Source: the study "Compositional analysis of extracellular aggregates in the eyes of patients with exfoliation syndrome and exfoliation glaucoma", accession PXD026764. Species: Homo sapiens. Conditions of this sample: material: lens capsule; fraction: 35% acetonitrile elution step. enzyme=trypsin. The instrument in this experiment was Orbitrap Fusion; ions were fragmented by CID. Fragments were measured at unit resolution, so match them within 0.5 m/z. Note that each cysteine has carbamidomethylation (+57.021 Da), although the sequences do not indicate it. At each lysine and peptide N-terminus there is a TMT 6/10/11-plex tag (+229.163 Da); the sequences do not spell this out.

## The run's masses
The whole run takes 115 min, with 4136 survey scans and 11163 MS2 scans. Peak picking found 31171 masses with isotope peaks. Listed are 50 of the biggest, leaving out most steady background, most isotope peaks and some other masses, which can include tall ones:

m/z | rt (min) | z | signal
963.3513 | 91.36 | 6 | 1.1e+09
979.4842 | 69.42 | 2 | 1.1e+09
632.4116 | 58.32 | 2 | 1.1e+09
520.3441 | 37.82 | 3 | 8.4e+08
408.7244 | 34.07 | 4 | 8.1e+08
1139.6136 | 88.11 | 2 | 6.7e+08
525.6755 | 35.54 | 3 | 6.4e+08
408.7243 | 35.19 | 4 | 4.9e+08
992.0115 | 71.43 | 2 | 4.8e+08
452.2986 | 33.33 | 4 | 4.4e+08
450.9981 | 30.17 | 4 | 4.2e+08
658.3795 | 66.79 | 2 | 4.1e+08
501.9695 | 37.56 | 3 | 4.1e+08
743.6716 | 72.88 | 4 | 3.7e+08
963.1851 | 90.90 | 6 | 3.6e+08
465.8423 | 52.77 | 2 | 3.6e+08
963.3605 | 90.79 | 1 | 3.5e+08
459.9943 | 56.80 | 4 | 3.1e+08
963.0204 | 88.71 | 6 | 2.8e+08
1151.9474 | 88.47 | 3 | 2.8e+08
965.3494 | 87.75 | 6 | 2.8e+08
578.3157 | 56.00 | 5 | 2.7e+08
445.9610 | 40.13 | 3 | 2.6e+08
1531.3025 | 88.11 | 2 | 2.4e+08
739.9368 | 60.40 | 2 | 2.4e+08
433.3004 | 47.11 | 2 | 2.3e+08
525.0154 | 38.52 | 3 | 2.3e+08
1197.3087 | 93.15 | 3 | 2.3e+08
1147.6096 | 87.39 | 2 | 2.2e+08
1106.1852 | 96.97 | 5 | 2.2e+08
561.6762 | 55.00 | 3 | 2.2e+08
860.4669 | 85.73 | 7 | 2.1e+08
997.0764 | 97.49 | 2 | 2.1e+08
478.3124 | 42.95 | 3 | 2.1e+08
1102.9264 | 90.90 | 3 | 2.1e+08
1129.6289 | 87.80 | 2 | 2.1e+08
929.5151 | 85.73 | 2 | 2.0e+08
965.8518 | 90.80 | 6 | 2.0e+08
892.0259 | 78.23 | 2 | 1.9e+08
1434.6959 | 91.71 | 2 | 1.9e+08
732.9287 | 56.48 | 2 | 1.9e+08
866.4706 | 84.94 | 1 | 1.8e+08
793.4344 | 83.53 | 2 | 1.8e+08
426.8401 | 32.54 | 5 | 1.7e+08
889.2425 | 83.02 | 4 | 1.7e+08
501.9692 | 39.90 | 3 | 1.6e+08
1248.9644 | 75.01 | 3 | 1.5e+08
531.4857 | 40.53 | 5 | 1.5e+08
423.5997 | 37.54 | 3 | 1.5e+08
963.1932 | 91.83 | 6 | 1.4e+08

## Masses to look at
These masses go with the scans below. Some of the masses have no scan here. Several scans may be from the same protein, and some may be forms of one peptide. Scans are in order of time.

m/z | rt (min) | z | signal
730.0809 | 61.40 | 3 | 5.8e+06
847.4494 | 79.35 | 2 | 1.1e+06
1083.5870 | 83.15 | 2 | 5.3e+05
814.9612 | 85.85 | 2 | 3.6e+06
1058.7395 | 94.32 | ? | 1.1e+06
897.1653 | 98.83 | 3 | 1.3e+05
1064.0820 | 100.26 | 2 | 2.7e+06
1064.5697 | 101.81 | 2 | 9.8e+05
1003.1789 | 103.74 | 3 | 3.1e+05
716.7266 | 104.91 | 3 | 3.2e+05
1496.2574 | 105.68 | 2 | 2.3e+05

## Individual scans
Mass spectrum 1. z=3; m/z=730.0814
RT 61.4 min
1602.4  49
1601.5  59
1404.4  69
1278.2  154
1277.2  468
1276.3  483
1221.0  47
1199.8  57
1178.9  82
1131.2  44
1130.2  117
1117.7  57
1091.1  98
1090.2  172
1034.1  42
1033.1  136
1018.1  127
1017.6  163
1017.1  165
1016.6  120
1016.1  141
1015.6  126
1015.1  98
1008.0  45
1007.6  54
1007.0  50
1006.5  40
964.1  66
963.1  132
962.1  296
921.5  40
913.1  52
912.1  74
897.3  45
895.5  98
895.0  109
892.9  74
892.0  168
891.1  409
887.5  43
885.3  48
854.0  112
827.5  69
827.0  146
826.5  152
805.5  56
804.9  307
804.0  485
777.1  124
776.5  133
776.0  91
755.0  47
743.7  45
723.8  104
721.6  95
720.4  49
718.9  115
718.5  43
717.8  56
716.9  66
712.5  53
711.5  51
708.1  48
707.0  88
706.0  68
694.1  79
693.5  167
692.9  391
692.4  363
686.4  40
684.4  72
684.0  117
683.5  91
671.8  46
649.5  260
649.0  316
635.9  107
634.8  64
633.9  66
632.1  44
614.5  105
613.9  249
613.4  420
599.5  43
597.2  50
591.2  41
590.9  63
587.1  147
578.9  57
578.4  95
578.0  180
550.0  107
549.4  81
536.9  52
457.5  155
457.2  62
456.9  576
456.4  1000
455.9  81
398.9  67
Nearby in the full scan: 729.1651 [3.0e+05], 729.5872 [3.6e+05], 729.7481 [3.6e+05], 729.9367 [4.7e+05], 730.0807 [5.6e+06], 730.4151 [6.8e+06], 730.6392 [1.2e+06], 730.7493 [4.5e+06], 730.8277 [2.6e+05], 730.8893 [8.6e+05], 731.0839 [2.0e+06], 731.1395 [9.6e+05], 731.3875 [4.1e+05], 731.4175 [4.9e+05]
Putative peptide: KPIDWGAASPAVQSFR (99%)
From: Gamma-crystallin S (CRYGS, P22914)
Identified fragments:
y_4 536.9
y_5 635.9
y_6 707.0
y_7 804.0
y_8 891.1
y_9 962.1
y_10 1033.1
y_11 1090.2
y_12 1276.3
y_15 1601.5
b_1 587.1
b_4 912.1
b_4 2+ 456.4
b_5 2+ 549.4
b_6 2+ 578.0
b_7 2+ 613.4
b_8 2+ 649.0
b_9 2+ 692.9
b_11 2+ 776.5
b_12 2+ 826.5
precursor-H2O 3+ 723.8
y_6 isotope 708.1
y_7 isotope 804.9
y_8 isotope 892.0
b_4 isotope 913.1
y_9 isotope 963.1
y_10 isotope 1034.1
y_11 isotope 1091.1
y_12 isotope 1277.2
y_15 isotope 1602.4

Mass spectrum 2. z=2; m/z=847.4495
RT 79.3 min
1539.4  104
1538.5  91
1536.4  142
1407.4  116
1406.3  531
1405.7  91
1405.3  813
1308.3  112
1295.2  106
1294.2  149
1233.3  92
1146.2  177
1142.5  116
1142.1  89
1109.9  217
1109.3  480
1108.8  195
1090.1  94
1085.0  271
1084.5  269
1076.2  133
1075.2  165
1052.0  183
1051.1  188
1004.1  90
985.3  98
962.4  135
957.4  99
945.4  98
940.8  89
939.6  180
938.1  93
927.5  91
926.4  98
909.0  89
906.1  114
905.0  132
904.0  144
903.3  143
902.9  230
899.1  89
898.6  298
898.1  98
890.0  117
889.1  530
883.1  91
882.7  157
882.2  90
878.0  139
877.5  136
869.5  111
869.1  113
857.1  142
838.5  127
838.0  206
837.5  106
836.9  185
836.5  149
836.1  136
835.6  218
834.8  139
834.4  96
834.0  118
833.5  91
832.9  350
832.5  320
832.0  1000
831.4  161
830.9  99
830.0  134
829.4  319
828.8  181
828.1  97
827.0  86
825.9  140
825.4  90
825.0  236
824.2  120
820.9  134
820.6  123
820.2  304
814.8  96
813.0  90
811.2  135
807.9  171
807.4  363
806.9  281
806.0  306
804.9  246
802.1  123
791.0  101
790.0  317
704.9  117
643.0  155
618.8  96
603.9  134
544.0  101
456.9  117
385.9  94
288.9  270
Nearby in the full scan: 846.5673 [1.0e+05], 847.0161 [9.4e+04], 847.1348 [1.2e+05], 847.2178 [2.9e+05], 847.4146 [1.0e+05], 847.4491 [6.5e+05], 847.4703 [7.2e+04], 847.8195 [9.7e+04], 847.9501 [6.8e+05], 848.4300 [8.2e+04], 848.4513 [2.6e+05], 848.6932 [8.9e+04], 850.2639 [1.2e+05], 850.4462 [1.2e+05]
Putative peptide: GLGSVFVWASGN(+0.98)GGR (65%) or none of these (35%)
From: Proprotein convertase subtilisin/kexin type 5 (PCSK5, Q92824), if the peptide is right
Identified fragments:
y_3 288.9
y_7 618.8
y_8 804.9
y_10 1051.1
y_13 1294.2
b_3 456.9
b_4 544.0
b_5 643.0
b_6 790.0
b_7 889.1
b_8 1075.2
b_9 1146.2
b_10 1233.3
b_12 1405.3
y_4-H2O 385.9
precursor-H2O 2+ 838.0
b_6 isotope 791.0
b_7 isotope 890.0
b_8 isotope 1076.2
y_13 isotope 1295.2

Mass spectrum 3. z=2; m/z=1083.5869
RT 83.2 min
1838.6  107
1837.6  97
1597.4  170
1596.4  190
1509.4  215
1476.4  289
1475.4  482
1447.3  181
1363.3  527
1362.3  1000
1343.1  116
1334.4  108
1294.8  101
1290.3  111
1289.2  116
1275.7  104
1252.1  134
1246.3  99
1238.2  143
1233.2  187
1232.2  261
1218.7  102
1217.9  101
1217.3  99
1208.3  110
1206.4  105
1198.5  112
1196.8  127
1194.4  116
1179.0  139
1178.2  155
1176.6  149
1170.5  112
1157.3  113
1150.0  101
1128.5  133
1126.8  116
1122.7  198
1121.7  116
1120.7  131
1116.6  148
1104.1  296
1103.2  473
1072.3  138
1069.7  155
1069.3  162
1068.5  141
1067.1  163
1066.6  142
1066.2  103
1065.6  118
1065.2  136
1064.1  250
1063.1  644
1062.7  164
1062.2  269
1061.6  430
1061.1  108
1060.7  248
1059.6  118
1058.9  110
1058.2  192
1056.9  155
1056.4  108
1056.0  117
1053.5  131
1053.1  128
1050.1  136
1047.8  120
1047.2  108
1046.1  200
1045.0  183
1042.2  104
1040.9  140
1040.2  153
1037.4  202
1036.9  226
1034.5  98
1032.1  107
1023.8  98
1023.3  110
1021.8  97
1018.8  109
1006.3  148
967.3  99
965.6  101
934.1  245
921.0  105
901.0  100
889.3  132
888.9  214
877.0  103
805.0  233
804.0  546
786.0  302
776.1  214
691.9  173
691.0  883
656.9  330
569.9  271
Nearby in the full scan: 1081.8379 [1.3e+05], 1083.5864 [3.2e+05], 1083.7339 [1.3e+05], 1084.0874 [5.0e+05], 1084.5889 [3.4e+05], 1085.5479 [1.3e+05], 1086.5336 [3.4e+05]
Putative peptide: VLQSFPSDEGWPFAK (99%)
From: Divergent protein kinase domain 2A (DIPK2A, Q8NDZ4)
Identified fragments:
y_4 691.0
y_5 877.0
y_6 934.1
y_7 1063.1
y_8 1178.2
y_10 1362.3
y_11 1509.4
y_12 1596.4
y_14 1837.6
b_3 569.9
b_4 656.9
b_5 804.0
b_8 1103.2
b_9 1232.2
b_10 1289.2
b_11 1475.4
b_5-H2O 786.0
a_5 776.1
y_4 isotope 691.9
b_5 isotope 805.0
y_7 isotope 1064.1
b_8 isotope 1104.1
y_8 isotope 1179.0
b_9 isotope 1233.2
b_10 isotope 1290.3
y_10 isotope 1363.3
b_11 isotope 1476.4
y_12 isotope 1597.4
y_14 isotope 1838.6

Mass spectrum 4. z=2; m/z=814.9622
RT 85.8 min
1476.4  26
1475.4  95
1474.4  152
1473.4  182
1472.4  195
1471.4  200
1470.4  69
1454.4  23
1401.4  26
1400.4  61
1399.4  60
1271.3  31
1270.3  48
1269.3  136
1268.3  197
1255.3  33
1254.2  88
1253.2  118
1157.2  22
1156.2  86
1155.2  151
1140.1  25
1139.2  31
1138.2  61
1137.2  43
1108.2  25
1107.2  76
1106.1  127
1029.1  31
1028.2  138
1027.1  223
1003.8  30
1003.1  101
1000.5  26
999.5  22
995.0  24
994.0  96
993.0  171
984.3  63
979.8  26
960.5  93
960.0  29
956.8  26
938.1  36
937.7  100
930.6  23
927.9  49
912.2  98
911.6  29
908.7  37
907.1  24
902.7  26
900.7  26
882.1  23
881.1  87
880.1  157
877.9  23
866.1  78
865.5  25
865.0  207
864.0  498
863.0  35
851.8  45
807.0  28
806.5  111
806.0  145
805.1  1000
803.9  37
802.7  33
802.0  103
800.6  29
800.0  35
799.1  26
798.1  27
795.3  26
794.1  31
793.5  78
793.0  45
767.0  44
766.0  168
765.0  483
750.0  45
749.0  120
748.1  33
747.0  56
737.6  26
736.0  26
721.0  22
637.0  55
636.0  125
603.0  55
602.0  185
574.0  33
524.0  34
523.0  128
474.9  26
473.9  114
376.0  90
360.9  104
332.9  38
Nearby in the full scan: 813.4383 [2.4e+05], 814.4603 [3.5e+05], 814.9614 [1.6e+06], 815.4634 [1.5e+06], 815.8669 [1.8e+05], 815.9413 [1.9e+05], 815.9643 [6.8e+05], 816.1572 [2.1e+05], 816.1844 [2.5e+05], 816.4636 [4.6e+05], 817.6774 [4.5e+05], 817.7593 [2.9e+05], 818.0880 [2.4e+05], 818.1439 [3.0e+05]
Putative peptide: MLQFDELFK (99%)
From: Alpha-N-acetylgalactosaminide alpha-2,6-sialyltransferase 5 (ST6GALNAC5, Q9BVH7)
Identified fragments:
y_1 376.0
y_2 523.0
y_3 636.0
y_4 765.0
y_5 880.1
y_6 1027.1
y_7 1155.2
y_8 1268.3
b_1 360.9
b_2 473.9
b_3 602.0
b_4 749.0
b_5 864.0
b_6 993.0
b_7 1106.1
b_8 1253.2
y_4-H2O 747.0
y_7-H2O 1137.2
y_7-NH3 1138.2
a_3 574.0
b_2 isotope 474.9
y_2 isotope 524.0
b_3 isotope 603.0
y_3 isotope 637.0
b_4 isotope 750.0
y_4 isotope 766.0
b_5 isotope 865.0
y_5 isotope 881.1
b_6 isotope 994.0
y_6 isotope 1028.2
b_7 isotope 1107.2
y_7-NH3 isotope 1139.2
y_7 isotope 1156.2
b_8 isotope 1254.2
y_8 isotope 1269.3

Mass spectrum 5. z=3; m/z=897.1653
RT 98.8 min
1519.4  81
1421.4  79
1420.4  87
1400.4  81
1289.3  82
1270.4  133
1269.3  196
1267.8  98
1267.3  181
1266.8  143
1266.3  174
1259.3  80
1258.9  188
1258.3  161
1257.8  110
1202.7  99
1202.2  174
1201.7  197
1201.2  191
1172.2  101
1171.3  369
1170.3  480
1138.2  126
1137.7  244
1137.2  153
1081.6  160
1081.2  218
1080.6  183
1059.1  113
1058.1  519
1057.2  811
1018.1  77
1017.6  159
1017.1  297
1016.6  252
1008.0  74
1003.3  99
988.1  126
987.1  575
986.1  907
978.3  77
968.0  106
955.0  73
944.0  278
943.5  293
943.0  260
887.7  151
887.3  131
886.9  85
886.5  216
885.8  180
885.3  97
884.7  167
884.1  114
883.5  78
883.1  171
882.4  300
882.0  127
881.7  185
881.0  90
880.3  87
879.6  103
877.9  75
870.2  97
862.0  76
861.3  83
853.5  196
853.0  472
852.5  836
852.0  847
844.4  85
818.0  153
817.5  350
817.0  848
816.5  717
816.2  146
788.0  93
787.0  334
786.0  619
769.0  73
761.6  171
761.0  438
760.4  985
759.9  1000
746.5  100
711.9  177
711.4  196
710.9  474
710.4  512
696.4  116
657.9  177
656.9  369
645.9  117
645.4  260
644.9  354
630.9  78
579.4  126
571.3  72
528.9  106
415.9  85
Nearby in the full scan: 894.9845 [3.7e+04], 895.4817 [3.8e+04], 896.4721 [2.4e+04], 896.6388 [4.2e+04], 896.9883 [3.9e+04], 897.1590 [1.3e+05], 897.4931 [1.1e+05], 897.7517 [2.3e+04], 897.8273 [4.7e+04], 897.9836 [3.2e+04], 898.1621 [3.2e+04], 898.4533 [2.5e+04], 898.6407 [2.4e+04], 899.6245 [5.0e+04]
Putative peptide: NTVSREELMMVLASLEQLQIR (90%)
From: Laminin subunit alpha-5 (LAMA5, O15230)
Identified fragments:
y_3 415.9
y_4 528.9
y_5 656.9
y_6 786.0
y_8 986.1
y_9 1057.2
y_10 1170.3
y_11 1269.3
y_12 1400.4
b_4 630.9
b_8 2+ 579.4
b_9 1289.3
b_9 2+ 644.9
b_10 1420.4
b_10 2+ 710.4
b_11 1519.4
b_11 2+ 759.9
b_12 2+ 817.0
b_13 2+ 852.0
b_16 2+ 1016.6
b_17 2+ 1080.6
b_18 2+ 1137.2
b_19 2+ 1201.2
b_20 2+ 1257.8
y_5 isotope 657.9
y_8 isotope 987.1
y_9 isotope 1058.1
y_10 isotope 1171.3
y_11 isotope 1270.4
b_10 isotope 1421.4

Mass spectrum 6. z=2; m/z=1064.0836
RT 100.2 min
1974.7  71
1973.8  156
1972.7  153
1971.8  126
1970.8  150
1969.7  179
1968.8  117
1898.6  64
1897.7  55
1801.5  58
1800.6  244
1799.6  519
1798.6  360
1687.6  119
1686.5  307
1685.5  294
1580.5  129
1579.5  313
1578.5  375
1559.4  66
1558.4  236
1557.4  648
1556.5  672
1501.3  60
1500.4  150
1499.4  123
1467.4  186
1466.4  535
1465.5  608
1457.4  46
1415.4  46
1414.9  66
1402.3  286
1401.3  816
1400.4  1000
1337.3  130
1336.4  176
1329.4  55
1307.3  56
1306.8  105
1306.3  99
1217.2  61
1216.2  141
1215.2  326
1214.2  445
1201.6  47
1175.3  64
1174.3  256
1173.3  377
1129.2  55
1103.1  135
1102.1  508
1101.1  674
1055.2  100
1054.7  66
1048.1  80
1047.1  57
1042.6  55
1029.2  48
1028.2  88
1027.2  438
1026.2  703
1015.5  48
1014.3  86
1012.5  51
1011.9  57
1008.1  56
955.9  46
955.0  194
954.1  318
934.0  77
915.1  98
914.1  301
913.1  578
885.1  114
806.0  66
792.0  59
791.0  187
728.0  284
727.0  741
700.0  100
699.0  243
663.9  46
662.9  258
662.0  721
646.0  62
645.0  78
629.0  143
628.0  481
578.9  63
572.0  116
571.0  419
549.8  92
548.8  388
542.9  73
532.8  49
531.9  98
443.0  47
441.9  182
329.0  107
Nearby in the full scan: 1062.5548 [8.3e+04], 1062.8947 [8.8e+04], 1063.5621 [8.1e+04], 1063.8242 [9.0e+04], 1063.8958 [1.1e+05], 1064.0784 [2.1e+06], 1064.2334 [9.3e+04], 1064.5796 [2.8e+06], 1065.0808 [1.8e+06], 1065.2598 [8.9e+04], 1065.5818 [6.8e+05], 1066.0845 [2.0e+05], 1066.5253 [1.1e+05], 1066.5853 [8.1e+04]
Putative peptide: VLEGVWIFYELPNYR (99%)
From: Gamma-crystallin S (CRYGS, P22914)
Identified fragments:
y_4 548.8
y_5 662.0
y_6 791.0
y_7 954.1
y_8 1101.1
y_9 1214.2
y_10 1400.4
y_11 1499.4
y_12 1556.5
y_13 1685.5
y_14 1798.6
b_1 329.0
b_2 441.9
b_3 571.0
b_4 628.0
b_5 727.0
b_6 913.1
b_7 1026.2
b_8 1173.3
b_9 1336.4
b_10 1465.5
b_11 1578.5
y_4-NH3 531.9
y_5-NH3 645.0
b_7-H2O 1008.1
a_3 542.9
a_5 699.0
a_6 885.1
precursor-H2O 2+ 1054.7
b_2 isotope 443.0
y_4 isotope 549.8
b_3 isotope 572.0
b_4 isotope 629.0
y_5 isotope 662.9
b_5 isotope 728.0
y_6 isotope 792.0
b_6 isotope 914.1
y_7 isotope 955.0
b_7 isotope 1027.2
y_8 isotope 1102.1
b_8 isotope 1174.3
y_9 isotope 1215.2
b_9 isotope 1337.3
y_10 isotope 1401.3
b_10 isotope 1466.4
y_12 isotope 1557.4
b_11 isotope 1579.5
y_13 isotope 1686.5

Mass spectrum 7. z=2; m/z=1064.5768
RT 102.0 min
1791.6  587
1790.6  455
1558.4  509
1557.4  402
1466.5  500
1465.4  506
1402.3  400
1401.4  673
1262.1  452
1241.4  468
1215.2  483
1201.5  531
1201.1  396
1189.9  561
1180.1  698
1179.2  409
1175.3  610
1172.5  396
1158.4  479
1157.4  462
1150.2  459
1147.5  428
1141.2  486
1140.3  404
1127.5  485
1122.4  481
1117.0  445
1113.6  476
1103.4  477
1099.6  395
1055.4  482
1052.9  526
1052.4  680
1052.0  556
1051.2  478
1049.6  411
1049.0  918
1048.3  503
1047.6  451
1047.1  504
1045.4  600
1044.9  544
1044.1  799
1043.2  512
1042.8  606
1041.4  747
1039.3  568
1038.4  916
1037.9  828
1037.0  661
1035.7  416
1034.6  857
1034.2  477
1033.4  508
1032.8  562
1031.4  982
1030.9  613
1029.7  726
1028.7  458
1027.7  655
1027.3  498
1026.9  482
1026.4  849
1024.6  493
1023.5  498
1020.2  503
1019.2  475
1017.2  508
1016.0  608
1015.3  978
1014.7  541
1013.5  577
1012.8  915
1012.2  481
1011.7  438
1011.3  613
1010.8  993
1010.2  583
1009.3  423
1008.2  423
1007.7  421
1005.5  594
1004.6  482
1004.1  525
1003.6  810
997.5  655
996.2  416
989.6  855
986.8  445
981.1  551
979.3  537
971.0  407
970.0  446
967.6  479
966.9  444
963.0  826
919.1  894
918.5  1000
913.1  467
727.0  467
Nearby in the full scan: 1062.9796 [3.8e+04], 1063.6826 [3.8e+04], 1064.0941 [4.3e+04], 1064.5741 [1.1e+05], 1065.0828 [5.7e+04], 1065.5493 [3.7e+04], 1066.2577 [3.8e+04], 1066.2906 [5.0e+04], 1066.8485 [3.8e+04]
Putative peptide: unassigned

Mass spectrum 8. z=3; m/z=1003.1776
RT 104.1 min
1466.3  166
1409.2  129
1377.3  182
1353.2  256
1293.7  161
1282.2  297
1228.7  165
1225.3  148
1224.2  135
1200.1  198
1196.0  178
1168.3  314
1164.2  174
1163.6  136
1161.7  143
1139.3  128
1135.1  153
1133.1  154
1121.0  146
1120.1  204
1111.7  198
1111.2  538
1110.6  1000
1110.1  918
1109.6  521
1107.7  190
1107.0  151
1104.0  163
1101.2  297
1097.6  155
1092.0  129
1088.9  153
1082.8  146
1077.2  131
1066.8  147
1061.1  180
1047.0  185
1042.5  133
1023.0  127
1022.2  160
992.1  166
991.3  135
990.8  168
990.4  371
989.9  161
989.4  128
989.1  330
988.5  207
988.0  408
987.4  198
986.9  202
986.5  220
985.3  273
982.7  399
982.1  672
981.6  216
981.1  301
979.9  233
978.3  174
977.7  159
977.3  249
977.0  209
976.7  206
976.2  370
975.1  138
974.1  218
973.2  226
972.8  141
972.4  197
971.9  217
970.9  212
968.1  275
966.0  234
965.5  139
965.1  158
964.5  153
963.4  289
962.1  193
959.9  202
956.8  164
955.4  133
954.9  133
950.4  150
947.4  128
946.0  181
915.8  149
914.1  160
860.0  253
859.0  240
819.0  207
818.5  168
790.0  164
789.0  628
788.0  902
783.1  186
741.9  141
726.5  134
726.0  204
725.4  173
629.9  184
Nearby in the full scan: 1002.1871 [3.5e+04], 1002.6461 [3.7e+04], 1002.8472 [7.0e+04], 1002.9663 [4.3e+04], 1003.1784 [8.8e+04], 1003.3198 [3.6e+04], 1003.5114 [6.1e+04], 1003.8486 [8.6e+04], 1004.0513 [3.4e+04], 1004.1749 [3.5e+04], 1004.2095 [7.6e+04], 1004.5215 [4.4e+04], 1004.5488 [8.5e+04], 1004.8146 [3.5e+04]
Putative peptide: M(+15.99)VAVNYVGEELWSYFNAPWEK picked at isotope +1 (45%) or none of these (55%)
From: Divergent protein kinase domain 2A (DIPK2A, Q8NDZ4), if the peptide is right
Identified fragments:
y_15 2+ 1042.5
b_11 2+ 726.0
b_12 2+ 819.0
b_17 2+ 1110.1

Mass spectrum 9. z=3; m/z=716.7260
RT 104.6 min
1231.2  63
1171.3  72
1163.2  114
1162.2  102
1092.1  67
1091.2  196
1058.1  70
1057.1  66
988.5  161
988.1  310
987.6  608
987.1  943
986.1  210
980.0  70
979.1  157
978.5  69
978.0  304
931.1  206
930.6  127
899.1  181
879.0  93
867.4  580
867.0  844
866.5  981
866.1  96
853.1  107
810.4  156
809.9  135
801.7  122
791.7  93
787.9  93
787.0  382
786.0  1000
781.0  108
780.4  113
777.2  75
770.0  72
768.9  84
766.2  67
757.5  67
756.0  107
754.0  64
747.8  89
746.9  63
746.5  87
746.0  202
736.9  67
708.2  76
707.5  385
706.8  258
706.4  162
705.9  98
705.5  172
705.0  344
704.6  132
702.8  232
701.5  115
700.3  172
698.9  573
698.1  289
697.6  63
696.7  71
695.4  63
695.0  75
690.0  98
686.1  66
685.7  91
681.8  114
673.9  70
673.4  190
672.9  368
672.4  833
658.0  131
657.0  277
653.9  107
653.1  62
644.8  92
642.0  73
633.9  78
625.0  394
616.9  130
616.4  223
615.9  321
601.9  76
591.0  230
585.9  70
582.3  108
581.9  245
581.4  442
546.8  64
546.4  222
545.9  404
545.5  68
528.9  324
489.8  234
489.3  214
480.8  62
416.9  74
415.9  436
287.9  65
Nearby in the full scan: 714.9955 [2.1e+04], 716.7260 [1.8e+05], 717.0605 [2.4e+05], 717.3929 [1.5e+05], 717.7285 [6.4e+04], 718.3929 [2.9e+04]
Compared with scan 5, the neutral mass is about 541.32 Da lighter. Recurring here: that scan's y_3, y_4, y_5, y_6 and y_8. Shifted by that mass, divided by the ion's charge: scan 5's b_10 to 879.0 (b_5 here), b_11 to 978.0 (b_6 here), b_13 2+ to 581.4 (b_8 2+ here), b_16 2+ to 746.0 (b_11 2+ here), b_17 2+ to 809.9 (b_12 2+ here).
Putative peptide: EELM(+15.99)MVLASLEQLQIR (55%) or EELMM(+15.99)VLASLEQLQIR (35%)
From: Laminin subunit alpha-5 (LAMA5, O15230)
Identified fragments, assuming the first:
y_2 287.9
y_3 415.9
y_4 528.9
y_5 657.0
y_6 786.0
y_7 899.1
y_8 986.1
b_5 879.0
b_6 978.0
b_7 1091.2
b_8 1162.2
b_8 2+ 581.4
b_9 2+ 625.0
b_10 2+ 681.8
b_11 2+ 746.0
b_12 2+ 809.9
b_13 2+ 866.5
b_14 2+ 931.1
b_15 2+ 987.1
b_9-H2O 1231.2
b_9-H2O 2+ 615.9
b_10-H2O 2+ 672.4
y_3 isotope 416.9
y_5 isotope 658.0
y_6 isotope 787.0
b_7 isotope 1092.1

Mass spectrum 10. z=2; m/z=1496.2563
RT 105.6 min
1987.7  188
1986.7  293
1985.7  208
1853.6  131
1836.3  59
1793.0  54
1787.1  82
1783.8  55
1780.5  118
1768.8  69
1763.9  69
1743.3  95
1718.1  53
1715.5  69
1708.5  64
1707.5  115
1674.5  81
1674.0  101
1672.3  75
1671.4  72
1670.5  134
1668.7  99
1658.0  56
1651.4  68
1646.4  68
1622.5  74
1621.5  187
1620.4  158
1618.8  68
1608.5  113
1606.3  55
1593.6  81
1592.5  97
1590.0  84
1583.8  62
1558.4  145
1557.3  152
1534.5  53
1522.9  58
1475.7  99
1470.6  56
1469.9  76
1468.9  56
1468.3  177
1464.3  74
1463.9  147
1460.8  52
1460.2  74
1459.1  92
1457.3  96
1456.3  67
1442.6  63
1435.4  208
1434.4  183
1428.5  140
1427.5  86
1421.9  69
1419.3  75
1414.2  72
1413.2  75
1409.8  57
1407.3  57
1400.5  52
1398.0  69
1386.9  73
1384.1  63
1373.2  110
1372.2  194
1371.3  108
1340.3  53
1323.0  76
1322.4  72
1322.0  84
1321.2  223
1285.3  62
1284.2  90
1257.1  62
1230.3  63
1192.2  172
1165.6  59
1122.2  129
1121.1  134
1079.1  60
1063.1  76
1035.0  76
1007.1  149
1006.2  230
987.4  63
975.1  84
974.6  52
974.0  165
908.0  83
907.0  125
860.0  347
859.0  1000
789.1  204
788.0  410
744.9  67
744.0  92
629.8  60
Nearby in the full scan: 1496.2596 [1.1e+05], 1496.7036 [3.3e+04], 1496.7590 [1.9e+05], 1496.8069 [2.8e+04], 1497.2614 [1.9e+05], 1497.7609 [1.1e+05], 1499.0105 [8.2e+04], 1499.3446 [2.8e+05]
Putative peptide: MVAVNYVGEELWSYFN(+0.98)APWEK (90%)
From: Divergent protein kinase domain 2A (DIPK2A, Q8NDZ4)
Identified fragments:
y_4 788.0
y_5 859.0
y_7 1121.1
y_8 1284.2
y_9 1371.3
y_10 1557.3
y_11 1670.5
y_14 1985.7
b_5 744.0
b_7 1006.2
b_8 1063.1
b_9 1192.2
b_10 1321.2
b_11 1434.4
b_12 1620.4
b_13 1707.5
b_14-NH3 1853.6
a_12 1592.5
y_4 isotope 789.1
y_5 isotope 860.0
b_7 isotope 1007.1
y_8 isotope 1285.3
y_10 isotope 1558.4
b_12 isotope 1621.5
y_11 isotope 1671.4
b_13 isotope 1708.5
y_14 isotope 1986.7

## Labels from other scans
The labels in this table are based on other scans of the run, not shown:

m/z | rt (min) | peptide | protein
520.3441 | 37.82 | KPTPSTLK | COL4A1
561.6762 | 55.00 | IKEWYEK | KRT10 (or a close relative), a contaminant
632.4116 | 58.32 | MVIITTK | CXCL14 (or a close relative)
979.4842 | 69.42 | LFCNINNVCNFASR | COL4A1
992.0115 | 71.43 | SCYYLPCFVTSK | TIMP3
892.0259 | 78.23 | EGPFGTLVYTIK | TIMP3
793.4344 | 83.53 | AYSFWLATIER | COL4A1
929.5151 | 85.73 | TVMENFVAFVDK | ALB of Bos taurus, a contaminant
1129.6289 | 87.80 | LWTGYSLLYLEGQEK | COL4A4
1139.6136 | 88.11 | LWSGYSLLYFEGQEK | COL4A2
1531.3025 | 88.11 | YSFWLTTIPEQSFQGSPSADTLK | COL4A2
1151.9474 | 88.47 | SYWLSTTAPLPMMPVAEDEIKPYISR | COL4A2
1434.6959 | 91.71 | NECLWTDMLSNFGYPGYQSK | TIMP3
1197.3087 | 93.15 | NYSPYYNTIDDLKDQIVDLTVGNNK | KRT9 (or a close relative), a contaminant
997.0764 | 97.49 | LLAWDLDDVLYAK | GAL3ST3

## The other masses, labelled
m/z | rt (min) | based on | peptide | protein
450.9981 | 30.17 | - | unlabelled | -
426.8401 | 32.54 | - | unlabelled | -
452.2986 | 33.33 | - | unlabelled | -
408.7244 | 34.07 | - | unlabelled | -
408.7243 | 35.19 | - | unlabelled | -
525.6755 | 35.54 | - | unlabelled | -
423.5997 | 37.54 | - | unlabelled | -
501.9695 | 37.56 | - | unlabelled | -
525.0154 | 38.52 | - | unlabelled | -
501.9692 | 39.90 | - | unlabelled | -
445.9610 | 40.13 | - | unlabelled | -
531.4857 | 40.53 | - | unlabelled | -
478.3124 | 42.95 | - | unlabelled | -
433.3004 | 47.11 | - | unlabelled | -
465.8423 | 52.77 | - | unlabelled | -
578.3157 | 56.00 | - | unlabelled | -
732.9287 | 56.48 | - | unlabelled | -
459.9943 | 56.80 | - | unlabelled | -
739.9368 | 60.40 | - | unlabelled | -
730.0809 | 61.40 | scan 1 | KPIDWGAASPAVQSFR | CRYGS
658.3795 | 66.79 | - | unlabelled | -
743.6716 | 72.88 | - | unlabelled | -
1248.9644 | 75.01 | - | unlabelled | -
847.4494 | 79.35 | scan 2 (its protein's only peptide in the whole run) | GLGSVFVWASGN(+0.98)GGR (uncertain) | PCSK5, if the peptide is right (rests on one peptide)
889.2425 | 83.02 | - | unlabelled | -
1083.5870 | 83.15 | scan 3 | VLQSFPSDEGWPFAK | DIPK2A
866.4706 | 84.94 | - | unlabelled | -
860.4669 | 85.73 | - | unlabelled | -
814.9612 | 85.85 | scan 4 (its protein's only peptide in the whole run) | MLQFDELFK | ST6GALNAC5 (rests on one peptide)
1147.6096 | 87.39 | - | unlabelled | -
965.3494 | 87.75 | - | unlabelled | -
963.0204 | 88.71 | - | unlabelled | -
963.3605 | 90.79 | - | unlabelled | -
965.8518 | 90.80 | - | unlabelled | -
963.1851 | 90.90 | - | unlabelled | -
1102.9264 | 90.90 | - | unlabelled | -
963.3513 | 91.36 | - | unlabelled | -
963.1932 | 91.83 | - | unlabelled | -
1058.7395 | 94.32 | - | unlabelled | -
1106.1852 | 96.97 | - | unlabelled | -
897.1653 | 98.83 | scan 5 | NTVSREELMMVLASLEQLQIR | LAMA5
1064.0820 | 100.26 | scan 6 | VLEGVWIFYELPNYR | CRYGS
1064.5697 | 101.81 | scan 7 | unlabelled | -
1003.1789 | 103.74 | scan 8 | M(+15.99)VAVNYVGEELWSYFNAPWEK picked at isotope +1 (only a guess) | DIPK2A, if the peptide is right
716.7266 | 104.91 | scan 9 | EELM(+15.99)MVLASLEQLQIR (site uncertain) | LAMA5
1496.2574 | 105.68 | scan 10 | MVAVNYVGEELWSYFN(+0.98)APWEK | DIPK2A

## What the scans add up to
- Scans 1 and 6: 2 peptides of Gamma-crystallin S (CRYGS, P22914). These scans cover residues 132-146 and 159-174 of its 178 residues.
- Scans 3 and 10: 2 peptides of Divergent protein kinase domain 2A (DIPK2A, Q8NDZ4). These scans cover residues 217-231 and 239-259 of its 430 residues. Scan 8 may belong here too.
- Scans 5 and 9: 2 peptides of Laminin subunit alpha-5 (LAMA5, O15230). These scans cover residues 1776-1796 of its 3695 residues.